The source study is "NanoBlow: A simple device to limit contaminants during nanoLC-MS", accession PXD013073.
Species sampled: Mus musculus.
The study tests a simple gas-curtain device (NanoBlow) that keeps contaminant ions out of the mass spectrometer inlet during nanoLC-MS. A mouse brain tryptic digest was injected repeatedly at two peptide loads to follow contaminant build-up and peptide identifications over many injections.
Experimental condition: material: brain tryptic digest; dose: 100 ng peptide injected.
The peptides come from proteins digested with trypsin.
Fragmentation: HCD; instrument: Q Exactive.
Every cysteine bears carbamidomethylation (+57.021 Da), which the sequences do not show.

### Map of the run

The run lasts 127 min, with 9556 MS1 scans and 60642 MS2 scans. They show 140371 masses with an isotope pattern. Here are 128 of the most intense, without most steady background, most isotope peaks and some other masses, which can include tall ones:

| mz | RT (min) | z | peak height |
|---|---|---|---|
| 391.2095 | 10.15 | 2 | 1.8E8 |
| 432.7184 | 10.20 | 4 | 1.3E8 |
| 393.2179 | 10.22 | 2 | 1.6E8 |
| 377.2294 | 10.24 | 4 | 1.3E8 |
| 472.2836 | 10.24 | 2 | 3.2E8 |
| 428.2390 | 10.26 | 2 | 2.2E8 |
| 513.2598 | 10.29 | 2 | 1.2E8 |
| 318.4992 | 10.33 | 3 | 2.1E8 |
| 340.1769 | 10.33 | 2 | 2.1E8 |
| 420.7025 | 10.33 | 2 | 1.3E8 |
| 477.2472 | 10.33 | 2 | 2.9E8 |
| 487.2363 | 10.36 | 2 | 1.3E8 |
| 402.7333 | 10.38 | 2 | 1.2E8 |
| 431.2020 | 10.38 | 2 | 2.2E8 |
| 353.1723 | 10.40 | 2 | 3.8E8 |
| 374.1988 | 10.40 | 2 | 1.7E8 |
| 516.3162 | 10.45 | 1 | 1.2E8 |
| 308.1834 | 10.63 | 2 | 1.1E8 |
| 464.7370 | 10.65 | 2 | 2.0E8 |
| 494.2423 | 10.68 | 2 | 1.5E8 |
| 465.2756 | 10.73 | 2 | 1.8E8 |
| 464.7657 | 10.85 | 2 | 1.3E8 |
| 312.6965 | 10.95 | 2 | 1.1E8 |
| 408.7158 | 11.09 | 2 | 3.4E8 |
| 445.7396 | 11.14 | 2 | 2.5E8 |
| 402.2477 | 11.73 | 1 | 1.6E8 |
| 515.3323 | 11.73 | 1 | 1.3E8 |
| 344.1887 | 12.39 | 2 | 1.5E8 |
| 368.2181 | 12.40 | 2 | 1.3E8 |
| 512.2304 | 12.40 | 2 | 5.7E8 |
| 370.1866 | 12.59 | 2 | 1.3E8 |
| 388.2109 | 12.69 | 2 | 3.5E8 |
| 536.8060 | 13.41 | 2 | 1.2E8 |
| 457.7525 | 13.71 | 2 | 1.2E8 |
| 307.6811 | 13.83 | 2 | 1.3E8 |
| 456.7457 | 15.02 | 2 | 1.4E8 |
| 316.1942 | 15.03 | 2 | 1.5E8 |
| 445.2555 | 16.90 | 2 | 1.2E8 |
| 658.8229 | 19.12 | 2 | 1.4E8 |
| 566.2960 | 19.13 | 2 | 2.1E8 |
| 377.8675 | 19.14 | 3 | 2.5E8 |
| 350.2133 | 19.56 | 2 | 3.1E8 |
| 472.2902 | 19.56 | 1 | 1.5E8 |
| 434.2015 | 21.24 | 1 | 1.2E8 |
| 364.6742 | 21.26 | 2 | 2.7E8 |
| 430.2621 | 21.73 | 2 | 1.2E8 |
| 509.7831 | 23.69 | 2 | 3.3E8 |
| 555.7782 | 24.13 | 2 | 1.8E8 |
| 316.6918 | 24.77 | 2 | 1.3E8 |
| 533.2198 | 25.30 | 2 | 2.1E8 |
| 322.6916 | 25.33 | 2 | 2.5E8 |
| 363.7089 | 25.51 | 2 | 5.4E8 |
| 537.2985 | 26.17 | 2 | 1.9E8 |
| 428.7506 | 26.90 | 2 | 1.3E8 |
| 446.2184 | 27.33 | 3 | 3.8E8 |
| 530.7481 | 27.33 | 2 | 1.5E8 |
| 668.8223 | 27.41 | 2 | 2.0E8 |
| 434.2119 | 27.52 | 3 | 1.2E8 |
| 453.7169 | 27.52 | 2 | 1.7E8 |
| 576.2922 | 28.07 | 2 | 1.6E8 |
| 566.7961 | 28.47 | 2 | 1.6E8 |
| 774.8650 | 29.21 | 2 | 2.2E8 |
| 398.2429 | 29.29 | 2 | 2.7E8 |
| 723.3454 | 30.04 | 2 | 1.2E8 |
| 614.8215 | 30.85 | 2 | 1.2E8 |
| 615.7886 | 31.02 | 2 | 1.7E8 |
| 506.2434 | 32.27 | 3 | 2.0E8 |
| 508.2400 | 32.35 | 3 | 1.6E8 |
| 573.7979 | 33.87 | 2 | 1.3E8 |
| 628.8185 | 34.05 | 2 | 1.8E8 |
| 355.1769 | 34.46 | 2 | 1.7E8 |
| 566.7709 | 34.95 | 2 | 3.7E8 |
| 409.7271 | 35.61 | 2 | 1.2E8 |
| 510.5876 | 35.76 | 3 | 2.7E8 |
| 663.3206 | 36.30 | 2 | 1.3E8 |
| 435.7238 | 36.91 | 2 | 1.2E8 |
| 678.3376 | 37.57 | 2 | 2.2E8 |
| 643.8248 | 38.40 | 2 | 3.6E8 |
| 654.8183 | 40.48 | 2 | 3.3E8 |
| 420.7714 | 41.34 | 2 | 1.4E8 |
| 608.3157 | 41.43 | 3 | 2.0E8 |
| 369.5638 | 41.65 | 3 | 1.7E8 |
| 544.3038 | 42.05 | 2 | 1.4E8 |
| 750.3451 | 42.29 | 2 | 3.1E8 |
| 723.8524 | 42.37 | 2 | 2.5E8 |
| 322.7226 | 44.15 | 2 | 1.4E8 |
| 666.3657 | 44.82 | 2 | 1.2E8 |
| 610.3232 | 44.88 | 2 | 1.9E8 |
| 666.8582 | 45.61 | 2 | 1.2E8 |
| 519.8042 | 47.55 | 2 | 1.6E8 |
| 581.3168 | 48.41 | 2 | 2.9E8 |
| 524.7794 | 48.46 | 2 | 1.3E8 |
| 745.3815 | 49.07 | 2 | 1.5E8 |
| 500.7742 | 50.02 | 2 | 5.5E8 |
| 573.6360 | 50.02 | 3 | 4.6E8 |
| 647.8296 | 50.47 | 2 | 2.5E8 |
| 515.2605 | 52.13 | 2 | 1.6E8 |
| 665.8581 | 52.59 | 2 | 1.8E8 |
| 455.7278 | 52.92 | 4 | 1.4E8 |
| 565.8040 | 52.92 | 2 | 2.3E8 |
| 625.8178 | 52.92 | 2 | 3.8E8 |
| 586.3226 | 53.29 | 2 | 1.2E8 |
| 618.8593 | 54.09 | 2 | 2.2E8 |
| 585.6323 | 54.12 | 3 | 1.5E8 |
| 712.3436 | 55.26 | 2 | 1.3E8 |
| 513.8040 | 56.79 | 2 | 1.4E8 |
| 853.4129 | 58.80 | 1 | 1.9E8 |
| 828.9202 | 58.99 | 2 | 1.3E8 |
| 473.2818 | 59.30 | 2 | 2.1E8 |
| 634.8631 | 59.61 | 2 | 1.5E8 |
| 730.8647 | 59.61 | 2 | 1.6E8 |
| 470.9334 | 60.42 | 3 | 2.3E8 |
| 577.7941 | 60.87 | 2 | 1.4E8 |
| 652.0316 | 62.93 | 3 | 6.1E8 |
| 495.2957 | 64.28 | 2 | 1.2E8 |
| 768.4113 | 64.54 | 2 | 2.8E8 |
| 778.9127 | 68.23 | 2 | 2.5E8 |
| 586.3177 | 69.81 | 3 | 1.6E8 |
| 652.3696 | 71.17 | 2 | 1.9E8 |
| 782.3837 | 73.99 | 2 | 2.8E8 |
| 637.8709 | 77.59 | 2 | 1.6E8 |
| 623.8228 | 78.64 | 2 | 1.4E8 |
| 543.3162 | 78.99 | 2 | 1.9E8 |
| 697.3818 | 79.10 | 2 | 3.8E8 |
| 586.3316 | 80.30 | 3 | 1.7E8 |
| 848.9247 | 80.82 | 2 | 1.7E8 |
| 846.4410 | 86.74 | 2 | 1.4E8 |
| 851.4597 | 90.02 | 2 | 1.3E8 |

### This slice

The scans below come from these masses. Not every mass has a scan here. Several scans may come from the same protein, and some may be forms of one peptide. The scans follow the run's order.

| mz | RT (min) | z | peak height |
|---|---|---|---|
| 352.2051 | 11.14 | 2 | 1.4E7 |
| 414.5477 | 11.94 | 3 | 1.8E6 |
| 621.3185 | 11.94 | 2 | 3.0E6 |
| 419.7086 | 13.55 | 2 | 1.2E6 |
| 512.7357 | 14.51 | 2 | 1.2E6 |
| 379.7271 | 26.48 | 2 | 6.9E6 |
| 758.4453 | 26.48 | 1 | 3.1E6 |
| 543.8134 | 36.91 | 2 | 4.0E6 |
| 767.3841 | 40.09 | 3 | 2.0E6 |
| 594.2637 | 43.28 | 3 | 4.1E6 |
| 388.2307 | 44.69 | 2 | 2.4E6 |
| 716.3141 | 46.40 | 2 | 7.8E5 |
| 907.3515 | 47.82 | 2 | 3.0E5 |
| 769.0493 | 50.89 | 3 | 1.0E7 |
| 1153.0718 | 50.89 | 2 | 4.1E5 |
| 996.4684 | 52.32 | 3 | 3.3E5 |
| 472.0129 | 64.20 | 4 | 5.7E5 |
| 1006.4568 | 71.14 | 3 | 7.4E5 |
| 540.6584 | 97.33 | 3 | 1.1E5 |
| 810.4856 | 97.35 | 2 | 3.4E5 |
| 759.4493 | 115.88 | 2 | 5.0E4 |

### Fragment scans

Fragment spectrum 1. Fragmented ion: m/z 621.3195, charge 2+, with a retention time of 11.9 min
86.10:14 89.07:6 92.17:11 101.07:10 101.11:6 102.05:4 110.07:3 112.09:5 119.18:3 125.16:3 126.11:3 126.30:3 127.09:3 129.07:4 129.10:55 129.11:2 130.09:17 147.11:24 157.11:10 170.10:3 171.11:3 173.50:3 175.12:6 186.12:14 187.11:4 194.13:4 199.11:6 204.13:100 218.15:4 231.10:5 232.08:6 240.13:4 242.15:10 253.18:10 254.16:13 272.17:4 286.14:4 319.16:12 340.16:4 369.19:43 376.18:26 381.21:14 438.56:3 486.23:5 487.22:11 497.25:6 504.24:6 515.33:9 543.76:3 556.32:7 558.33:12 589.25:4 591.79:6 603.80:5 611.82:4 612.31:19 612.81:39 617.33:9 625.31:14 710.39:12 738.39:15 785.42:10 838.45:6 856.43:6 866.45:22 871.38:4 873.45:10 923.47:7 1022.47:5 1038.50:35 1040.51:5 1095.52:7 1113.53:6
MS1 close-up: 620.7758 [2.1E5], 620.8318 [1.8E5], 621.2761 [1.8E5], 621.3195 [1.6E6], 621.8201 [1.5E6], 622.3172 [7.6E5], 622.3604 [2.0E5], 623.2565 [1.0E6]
Marked peaks: 147.11 (y1), 204.13 (y2), 319.16 (y3), 376.18 (y4), 504.24 (y5), 617.33 (y6), 873.45 (y8), 254.16 (b2), 369.19 (b3), 497.25 (b4), 625.31 (b5), 738.39 (b6), 866.45 (b7), 923.47 (b8), 1038.50 (b9), 1095.52 (b10), 129.10 (y1-H2O), 130.09 (y1-NH3), 186.12 (y2-H2O), 187.11 (y2-NH3), 486.23 (y5-H2O), 487.22 (y5-NH3), 856.43 (y8-NH3), 129.11 (a1), 612.31 (precursor-H2O²⁺), 612.81 (precursor-NH3²⁺), 242.15 (internal QL), 86.10 (imm. L/I), 101.07 (imm. Q), 101.11 (imm. K), 112.09 (imm. R-NH3)
Best hit: RPDQQLQGDGK (prob. 99%)

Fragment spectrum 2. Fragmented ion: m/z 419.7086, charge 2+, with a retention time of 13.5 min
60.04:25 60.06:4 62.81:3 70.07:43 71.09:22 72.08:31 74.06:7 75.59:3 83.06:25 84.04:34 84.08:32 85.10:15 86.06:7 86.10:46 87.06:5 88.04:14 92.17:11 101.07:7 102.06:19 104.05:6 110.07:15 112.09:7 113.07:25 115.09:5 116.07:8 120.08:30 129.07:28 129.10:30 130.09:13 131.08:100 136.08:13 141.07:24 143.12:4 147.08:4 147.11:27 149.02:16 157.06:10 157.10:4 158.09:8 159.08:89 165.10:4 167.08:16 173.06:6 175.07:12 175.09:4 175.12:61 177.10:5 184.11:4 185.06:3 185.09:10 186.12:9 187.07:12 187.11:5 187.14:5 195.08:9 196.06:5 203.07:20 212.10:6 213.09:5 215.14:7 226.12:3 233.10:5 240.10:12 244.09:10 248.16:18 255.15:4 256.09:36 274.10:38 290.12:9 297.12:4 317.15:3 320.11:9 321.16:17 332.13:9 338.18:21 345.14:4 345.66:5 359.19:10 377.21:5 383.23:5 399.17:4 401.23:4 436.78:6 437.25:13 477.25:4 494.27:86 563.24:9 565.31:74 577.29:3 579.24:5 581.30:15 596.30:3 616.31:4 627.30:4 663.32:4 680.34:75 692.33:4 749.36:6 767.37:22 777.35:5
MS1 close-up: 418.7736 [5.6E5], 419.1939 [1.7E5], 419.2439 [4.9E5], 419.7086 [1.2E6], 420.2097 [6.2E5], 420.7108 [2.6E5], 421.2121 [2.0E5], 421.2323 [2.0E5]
Marked peaks: 175.12 (y1), 338.18 (y2), 437.25 (y3), 494.27 (y4), 565.31 (y5), 680.34 (y6), 767.37 (y7), 159.08 (b2), 274.10 (b3), 345.14 (b4), 158.09 (y1-NH3), 321.16 (y2-NH3), 477.25 (y4-NH3), 749.36 (y7-H2O), 141.07 (b2-H2O), 256.09 (b3-H2O), 131.08 (a2), 317.15 (a4), 101.07 (internal AG-CO), 129.07 (internal AG), 129.10 (internal GV-CO), 157.10 (internal GV), 175.07 (internal SD-CO), 185.06 (internal SD-H2O), 187.07 (internal DA), 203.07 (internal SD), 244.09 (internal DAG), 60.04 (imm. S), 72.08 (imm. V), 88.04 (imm. D), 112.09 (imm. R-NH3), 136.08 (imm. Y)
Best hit: ASDAGVYR (prob. 99%)

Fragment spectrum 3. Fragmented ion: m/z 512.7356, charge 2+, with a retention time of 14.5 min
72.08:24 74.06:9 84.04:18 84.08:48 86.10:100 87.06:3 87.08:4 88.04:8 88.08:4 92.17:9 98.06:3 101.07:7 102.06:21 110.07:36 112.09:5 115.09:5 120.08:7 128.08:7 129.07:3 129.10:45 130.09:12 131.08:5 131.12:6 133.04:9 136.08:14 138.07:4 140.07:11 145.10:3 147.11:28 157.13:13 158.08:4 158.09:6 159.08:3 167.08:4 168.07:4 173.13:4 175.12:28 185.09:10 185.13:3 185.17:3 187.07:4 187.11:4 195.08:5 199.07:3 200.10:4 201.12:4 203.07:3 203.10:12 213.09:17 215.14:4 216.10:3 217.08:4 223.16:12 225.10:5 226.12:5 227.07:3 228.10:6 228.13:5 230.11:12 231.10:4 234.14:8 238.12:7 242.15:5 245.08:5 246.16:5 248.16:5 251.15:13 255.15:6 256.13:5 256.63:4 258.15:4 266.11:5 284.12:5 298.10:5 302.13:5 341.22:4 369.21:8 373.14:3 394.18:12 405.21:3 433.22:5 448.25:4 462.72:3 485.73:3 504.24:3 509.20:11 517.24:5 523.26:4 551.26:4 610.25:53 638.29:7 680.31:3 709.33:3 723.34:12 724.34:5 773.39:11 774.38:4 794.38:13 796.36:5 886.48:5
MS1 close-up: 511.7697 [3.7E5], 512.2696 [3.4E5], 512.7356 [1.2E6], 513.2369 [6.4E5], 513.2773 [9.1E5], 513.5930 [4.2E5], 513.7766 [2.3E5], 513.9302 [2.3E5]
Marked peaks: 147.11 (y1), 234.14 (y2), 394.18 (y3), 509.20 (y4), 610.25 (y5), 723.34 (y6), 794.38 (y7), 231.10 (b2), 302.13 (b3), 129.10 (y1-H2O), 130.09 (y1-NH3), 213.09 (b2-H2O), 284.12 (b3-H2O), 102.06 (a1), 203.10 (a2), 74.06 (imm. T), 84.04 (imm. E-H2O), 84.08 (imm. K-NH3), 86.10 (imm. L/I), 88.04 (imm. D), 133.04 (imm. C(cam))
Best hit: ETAITDCSK (prob. 99%)

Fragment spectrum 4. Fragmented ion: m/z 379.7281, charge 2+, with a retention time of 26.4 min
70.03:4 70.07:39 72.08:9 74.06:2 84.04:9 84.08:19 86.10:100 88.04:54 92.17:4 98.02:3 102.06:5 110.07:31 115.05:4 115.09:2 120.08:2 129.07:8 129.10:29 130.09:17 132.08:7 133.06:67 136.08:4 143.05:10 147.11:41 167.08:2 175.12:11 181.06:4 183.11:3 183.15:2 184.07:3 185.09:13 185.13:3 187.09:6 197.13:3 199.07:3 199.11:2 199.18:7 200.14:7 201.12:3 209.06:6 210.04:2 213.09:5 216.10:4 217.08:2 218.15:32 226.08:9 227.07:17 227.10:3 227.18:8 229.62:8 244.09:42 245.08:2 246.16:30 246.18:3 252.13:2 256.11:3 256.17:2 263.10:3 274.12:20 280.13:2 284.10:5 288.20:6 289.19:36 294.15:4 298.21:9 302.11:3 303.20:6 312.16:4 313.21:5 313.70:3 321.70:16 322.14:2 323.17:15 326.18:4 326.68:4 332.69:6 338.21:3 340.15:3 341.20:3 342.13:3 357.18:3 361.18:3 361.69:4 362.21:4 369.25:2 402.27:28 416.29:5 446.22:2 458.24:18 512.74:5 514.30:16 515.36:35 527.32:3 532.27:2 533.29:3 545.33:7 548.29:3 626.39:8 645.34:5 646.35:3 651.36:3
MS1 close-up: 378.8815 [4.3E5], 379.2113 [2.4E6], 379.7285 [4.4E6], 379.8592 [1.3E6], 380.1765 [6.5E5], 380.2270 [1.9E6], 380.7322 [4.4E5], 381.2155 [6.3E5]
Marked peaks: 147.11 (y1), 218.15 (y2), 289.19 (y3), 402.27 (y4), 515.36 (y5), 244.09 (b2), 357.18 (b3), 129.10 (y1-H2O), 130.09 (y1-NH3), 200.14 (y2-H2O), 201.12 (y2-NH3), 626.39 (y6-NH3), 226.08 (b2-H2O), 227.07 (b2-NH3), 340.15 (b3-NH3), 88.04 (a1), 216.10 (a2), 185.13 (internal LA), 199.18 (internal LL-CO), 227.18 (internal LL), 256.17 (internal LAA), 298.21 (internal LLA), 369.25 (internal LLAA), 84.04 (imm. Q-NH3), 84.08 (imm. K-NH3), 86.10 (imm. L/I)
Best hit: DQLLAAK (prob. 99%)
Further peaks fit a co-eluting peptide: DPELGVK [z=2] - 213.09 (b2), 246.18 (y2), 303.20 (y3), 342.13 (b3), 416.29 (y4), 545.33 (y5)

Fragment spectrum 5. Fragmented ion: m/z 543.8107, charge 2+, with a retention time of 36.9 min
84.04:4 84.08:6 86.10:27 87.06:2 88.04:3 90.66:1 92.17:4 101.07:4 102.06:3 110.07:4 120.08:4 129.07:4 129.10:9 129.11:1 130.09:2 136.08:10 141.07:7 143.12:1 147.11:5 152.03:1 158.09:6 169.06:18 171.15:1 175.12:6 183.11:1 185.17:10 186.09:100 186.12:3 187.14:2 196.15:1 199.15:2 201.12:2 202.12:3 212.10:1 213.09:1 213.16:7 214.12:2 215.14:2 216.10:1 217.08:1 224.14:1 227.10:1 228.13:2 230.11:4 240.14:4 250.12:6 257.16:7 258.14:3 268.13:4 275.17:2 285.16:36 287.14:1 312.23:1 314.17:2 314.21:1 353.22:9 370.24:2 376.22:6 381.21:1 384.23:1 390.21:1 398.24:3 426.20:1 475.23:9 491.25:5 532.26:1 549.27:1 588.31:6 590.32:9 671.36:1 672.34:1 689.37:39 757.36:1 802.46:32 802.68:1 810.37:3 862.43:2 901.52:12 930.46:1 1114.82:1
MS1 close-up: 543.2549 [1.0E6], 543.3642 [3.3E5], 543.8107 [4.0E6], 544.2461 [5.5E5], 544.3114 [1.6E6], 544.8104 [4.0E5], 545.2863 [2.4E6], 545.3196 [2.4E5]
Marked peaks: 147.11 (y1), 275.17 (y2), 376.22 (y3), 491.25 (y4), 590.32 (y5), 802.46 (y7), 186.09 (b2), 285.16 (b3), 398.24 (b4), 129.10 (y1-H2O), 130.09 (y1-NH3), 258.14 (y2-NH3), 169.06 (b2-NH3), 268.13 (b3-NH3), 381.21 (b4-NH3), 158.09 (a2), 257.16 (a3), 370.24 (a4), 171.15 (internal VV-CO), 185.17 (internal VI-CO), 186.12 (internal NV-CO), 199.15 (internal VV), 202.12 (internal TQ-CO), 212.10 (internal TQ-H2O), 213.16 (internal VI), 214.12 (internal NV), 217.08 (internal DT), 230.11 (internal TQ), 312.23 (internal VIV), 314.17 (internal VVD), 84.04 (imm. Q-NH3), 84.08 (imm. K-NH3), 86.10 (imm. L/I), 87.06 (imm. N), 88.04 (imm. D), 101.07 (imm. Q)
Best hit: ANVIVVDTQK (prob. 99%)

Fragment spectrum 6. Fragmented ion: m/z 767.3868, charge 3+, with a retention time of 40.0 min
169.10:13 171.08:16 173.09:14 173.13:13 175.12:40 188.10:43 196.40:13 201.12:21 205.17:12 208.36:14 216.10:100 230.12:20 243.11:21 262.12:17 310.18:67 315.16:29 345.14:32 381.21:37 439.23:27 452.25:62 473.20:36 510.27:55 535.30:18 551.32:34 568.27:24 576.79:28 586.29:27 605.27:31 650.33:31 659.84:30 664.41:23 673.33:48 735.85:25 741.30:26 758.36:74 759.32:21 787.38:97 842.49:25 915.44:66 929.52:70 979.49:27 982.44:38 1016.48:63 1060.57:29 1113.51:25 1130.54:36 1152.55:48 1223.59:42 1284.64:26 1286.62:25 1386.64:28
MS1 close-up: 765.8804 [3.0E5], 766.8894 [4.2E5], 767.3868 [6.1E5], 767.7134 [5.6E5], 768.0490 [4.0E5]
Marked peaks: 175.12 (y1), 439.23 (y3), 510.27 (y4), 673.33 (y5), 787.38 (y6), 915.44 (y7), 1016.48 (y8), 1130.54 (y9), 735.85 (y13²⁺), 216.10 (b2), 605.27 (b5), 1284.64 (b12), 1113.51 (y9-NH3), 188.10 (a2)
Best hit: NTQNFKPAPATNTQNYATYR (prob. 90%)

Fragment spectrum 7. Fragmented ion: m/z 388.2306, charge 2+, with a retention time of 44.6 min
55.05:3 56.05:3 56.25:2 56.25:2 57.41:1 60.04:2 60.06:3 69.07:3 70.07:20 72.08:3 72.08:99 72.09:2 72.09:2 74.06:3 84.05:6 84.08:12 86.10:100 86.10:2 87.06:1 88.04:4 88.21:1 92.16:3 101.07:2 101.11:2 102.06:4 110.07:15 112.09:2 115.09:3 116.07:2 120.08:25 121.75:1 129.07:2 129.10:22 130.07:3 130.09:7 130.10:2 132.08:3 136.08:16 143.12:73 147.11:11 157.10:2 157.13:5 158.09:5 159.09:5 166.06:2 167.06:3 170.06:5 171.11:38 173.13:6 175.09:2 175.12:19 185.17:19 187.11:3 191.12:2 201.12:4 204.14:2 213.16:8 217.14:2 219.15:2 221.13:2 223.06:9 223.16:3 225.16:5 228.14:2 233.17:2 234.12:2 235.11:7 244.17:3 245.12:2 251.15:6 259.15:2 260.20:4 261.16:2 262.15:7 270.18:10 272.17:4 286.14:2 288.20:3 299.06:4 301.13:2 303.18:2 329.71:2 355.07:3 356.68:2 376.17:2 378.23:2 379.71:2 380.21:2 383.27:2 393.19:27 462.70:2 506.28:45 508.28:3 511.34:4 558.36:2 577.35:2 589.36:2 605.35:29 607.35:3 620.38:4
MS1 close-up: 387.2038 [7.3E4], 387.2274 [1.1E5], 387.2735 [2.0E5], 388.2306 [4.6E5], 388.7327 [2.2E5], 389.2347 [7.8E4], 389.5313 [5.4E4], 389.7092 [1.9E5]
Marked peaks: 175.12 (y1), 262.15 (y2), 393.19 (y3), 506.28 (y4), 605.35 (y5), 303.18 (y5²⁺), 171.11 (b2), 270.18 (b3), 383.27 (b4), 158.09 (y1-NH3), 245.12 (y2-NH3), 376.17 (y3-NH3), 143.12 (a2), 379.71 (precursor-NH3²⁺), 185.17 (internal LV-CO), 213.16 (internal LV), 60.04 (imm. S), 72.08 (imm. V), 86.10 (imm. L/I), 112.09 (imm. R-NH3)
Best hit: GLVLMSR (prob. 98%)

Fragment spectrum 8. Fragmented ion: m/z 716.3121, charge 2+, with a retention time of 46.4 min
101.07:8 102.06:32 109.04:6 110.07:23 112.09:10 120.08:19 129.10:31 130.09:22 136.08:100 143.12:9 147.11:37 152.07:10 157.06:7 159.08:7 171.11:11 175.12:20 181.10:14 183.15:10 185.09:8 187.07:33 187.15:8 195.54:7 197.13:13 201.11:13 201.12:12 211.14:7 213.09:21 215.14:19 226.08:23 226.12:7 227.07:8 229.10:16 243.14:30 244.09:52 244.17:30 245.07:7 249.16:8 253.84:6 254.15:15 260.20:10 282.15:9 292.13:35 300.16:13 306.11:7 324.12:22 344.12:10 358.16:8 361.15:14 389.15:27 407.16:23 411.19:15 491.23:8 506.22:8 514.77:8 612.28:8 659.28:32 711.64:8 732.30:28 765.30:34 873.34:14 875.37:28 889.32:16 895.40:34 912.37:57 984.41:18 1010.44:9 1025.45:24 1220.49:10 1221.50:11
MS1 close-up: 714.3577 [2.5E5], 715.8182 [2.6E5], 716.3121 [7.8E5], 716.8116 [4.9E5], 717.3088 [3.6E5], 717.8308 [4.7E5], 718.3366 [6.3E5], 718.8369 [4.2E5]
Marked peaks: 147.11 (y1), 244.17 (y2), 491.23 (y4), 765.30 (y6), 912.37 (y7), 1025.45 (y8), 244.09 (b2), 407.16 (b3), 129.10 (y1-H2O), 130.09 (y1-NH3), 226.08 (b2-H2O), 227.07 (b2-NH3), 389.15 (b3-H2O), 102.06 (a1), 120.08 (imm. F), 136.08 (imm. Y)
Best hit: ENYLFNCSCPK (prob. 99%)

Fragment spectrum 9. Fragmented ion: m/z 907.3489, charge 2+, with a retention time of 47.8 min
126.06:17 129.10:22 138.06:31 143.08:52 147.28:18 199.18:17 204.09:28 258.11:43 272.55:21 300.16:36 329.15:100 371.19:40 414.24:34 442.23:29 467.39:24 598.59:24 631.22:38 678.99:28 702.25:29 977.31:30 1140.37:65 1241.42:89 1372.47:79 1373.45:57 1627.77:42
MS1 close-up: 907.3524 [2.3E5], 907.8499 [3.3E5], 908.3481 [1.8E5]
Marked peaks: 631.22 (y5), 702.25 (y6), 977.31 (y8), 1140.37 (y9), 1241.42 (y10), 1372.47 (y11), 143.08 (b2), 329.15 (b4), 442.23 (b5), 414.24 (a5), 258.11 (internal AAD), 300.16 (internal ADL), 371.19 (internal AADL)
Best hit: AAADLMTYCDAHACED (prob. 98%)

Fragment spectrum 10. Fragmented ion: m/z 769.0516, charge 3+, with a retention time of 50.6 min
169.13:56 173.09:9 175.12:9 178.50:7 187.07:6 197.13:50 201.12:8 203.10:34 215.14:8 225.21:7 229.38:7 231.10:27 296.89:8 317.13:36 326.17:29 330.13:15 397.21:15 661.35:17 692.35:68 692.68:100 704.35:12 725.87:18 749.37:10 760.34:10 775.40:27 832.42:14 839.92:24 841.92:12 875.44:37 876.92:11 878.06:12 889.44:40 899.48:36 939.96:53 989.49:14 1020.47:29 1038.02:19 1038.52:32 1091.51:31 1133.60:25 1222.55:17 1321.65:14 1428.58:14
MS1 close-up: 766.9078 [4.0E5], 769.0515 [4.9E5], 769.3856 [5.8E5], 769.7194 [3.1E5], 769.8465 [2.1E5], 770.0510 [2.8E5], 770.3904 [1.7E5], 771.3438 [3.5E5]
Marked peaks: 899.48 (y8), 1133.60 (y10), 661.35 (y12²⁺), 725.87 (y13²⁺), 775.40 (y14²⁺), 839.92 (y15²⁺), 875.44 (y16²⁺), 939.96 (y17²⁺), 989.49 (y18²⁺), 1038.02 (y19²⁺), 692.35 (y19³⁺), 231.10 (b2), 203.10 (a2), 326.17 (internal EPV), 397.21 (internal PVEA), 692.68 (y19³⁺ isotope), 1038.52 (y19²⁺ isotope)
Best hit: TEPVEAEVESTPHPQPLSTEK (prob. 99%)

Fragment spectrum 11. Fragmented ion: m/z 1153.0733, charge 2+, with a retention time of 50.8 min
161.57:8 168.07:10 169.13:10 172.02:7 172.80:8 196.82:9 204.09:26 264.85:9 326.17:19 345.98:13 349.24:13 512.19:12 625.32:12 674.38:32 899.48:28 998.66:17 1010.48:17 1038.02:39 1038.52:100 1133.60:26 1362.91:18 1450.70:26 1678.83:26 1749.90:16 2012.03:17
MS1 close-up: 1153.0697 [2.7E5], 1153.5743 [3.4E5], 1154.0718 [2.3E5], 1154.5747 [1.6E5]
The same neutral mass as scan 10, in a different charge state and at about the same time. Recurring here: scan 10's y8, y10 and y19²⁺.
Marked peaks: 674.38 (y6), 899.48 (y8), 1133.60 (y10), 1450.70 (y13), 1678.83 (y15), 1749.90 (y16), 1038.02 (y19²⁺), 326.17 (internal EPV), 625.32 (internal PVEAEV)
Best hit: TEPVEAEVESTPHPQPLSTEK (prob. 90%)

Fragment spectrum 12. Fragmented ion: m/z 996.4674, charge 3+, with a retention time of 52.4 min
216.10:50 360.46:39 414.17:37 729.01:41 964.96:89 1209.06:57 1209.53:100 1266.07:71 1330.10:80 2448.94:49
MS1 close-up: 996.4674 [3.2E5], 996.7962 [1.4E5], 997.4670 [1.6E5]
Marked peaks: 1209.53 (y22²⁺), 1266.07 (y23²⁺), 1330.10 (y24²⁺), 216.10 (b3)
Best hit: SGALQIESSEETDQGKYECVATN[Deamidated]SAGVR (prob. 30%); or SGALQIESSEETDQ[Deamidated]GKYECVATNSAGVR (prob. 20%); or other (prob. 50%)

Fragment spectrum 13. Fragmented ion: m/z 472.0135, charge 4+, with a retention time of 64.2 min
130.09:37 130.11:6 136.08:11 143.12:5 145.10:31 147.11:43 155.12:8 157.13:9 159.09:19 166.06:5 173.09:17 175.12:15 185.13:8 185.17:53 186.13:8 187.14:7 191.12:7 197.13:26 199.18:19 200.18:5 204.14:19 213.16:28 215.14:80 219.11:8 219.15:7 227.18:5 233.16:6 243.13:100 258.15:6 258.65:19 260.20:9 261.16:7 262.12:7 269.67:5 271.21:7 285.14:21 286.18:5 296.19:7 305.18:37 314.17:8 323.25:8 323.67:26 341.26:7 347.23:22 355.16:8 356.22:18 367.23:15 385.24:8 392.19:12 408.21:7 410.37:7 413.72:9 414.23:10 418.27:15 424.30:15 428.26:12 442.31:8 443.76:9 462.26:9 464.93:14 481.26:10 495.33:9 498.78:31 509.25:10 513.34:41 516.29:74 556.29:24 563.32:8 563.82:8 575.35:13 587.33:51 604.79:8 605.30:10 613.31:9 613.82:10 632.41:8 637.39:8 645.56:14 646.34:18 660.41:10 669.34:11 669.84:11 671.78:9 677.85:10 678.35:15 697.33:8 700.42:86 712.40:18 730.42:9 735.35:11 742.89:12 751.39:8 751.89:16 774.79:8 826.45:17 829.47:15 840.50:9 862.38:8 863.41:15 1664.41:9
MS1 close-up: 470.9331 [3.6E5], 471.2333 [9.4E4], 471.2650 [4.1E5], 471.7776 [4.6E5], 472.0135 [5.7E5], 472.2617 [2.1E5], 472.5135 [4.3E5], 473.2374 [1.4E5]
Marked peaks: 147.11 (y1), 260.20 (y2), 347.23 (y3), 462.26 (y4), 575.35 (y5), 712.40 (y6), 826.45 (y7), 413.72 (y7²⁺), 498.78 (y9²⁺), 556.29 (y10²⁺), 613.31 (y11²⁺), 341.26 (b3), 442.31 (b4), 513.34 (b5), 660.41 (b6), 130.09 (y1-NH3), 323.25 (b3-H2O), 424.30 (b4-H2O), 495.33 (b5-H2O), 200.18 (a2), 632.41 (a6), 286.18 (internal ITA), 613.82 (y11²⁺ isotope)
Best hit: KVITAFNDGLNHLDSLK (prob. 99%)

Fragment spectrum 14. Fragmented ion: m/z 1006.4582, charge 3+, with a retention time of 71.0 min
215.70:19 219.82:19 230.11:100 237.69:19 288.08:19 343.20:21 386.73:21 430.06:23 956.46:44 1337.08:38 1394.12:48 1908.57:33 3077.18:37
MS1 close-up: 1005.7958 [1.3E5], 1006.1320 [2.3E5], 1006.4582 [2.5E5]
Marked peaks: 1337.08 (y22²⁺), 230.11 (b3), 343.20 (b4)
Best hit: AASLLEHHASQLCQHVNRDCPGDEDR selected as M+2 (prob. 45%); or AASLLEHHASQLCQHVN[Deamidated]RDCPGDEDR selected as M+1 (prob. 10%); or other (prob. 45%)

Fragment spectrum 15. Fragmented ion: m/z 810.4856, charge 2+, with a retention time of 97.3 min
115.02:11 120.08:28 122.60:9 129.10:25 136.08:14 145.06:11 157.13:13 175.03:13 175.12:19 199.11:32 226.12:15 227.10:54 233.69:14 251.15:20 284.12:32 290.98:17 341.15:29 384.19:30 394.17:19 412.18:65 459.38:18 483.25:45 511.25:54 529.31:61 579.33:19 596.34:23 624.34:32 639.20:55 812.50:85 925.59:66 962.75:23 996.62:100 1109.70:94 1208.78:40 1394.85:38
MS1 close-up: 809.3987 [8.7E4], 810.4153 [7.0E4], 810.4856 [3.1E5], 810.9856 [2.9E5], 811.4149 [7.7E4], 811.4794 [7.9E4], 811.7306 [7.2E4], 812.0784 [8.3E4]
Marked peaks: 175.12 (y1), 529.31 (y5), 812.50 (y8), 925.59 (y9), 996.62 (y10), 1109.70 (y11), 1208.78 (y12), 227.10 (b2), 284.12 (b3), 341.15 (b4), 412.18 (b5), 511.25 (b6), 624.34 (b7), 394.17 (b5-H2O), 199.11 (a2), 384.19 (a5), 596.34 (a7)
Best hit: PEGGAVLALGLLGPVTR (prob. 99%)

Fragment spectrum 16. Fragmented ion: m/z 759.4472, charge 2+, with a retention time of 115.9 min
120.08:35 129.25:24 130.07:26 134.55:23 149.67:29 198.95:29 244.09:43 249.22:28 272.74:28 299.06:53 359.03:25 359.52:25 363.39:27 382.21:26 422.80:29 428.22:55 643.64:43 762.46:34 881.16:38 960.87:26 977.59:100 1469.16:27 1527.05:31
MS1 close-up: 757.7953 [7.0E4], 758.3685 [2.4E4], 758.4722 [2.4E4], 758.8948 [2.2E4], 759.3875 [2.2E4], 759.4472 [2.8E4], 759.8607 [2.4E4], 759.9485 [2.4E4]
Marked peaks: 977.59 (y8), 244.09 (b2), 428.22 (b4)
Best hit: DQLALPWVPPLLR (prob. 90%)

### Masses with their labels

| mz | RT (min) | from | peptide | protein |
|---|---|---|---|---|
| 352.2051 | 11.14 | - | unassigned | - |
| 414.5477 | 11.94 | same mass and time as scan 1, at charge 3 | RPDQQLQGDGK | Serbp1 |
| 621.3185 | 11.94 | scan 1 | RPDQQLQGDGK | Serbp1 |
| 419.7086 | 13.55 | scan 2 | ASDAGVYR | a variant or close relative of Vcan |
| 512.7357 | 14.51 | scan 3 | ETAITDCSK | Ttc1 |
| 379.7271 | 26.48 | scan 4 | DQLLAAK | Sptan1 |
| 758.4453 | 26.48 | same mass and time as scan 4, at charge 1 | DQLLAAK | Sptan1 |
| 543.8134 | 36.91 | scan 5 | ANVIVVDTQK | Acsbg1 |
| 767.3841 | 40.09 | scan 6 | NTQNFKPAPATNTQNYATYR | Gria3 |
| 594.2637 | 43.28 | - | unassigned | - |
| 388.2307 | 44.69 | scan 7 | GLVLMSR | Canx |
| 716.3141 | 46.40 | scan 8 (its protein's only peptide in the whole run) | ENYLFNCSCPK | Smyd5 (rests on one peptide) |
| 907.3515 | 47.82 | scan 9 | AAADLMTYCDAHACED | Gng3 |
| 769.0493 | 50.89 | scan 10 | TEPVEAEVESTPHPQPLSTEK | Epb41l3 |
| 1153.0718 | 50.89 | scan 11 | TEPVEAEVESTPHPQPLSTEK | Epb41l3 |
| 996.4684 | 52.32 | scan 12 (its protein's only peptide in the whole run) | SGALQIESSEETDQGKYECVATN[Deamidated]SAGVR (only a guess) | Ptprs, if the peptide is right (rests on one peptide) |
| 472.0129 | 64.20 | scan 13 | KVITAFNDGLNHLDSLK | Hbb-bs |
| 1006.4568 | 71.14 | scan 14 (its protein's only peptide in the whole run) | AASLLEHHASQLCQHVNRDCPGDEDR selected as M+2 (only a guess) | Ccdc22, if the peptide is right (rests on one peptide) |
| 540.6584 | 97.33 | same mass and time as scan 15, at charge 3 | PEGGAVLALGLLGPVTR | Icam5 |
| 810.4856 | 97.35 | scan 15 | PEGGAVLALGLLGPVTR | Icam5 |
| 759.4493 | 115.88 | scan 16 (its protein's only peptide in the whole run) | DQLALPWVPPLLR | Ccdc22 (rests on one peptide) |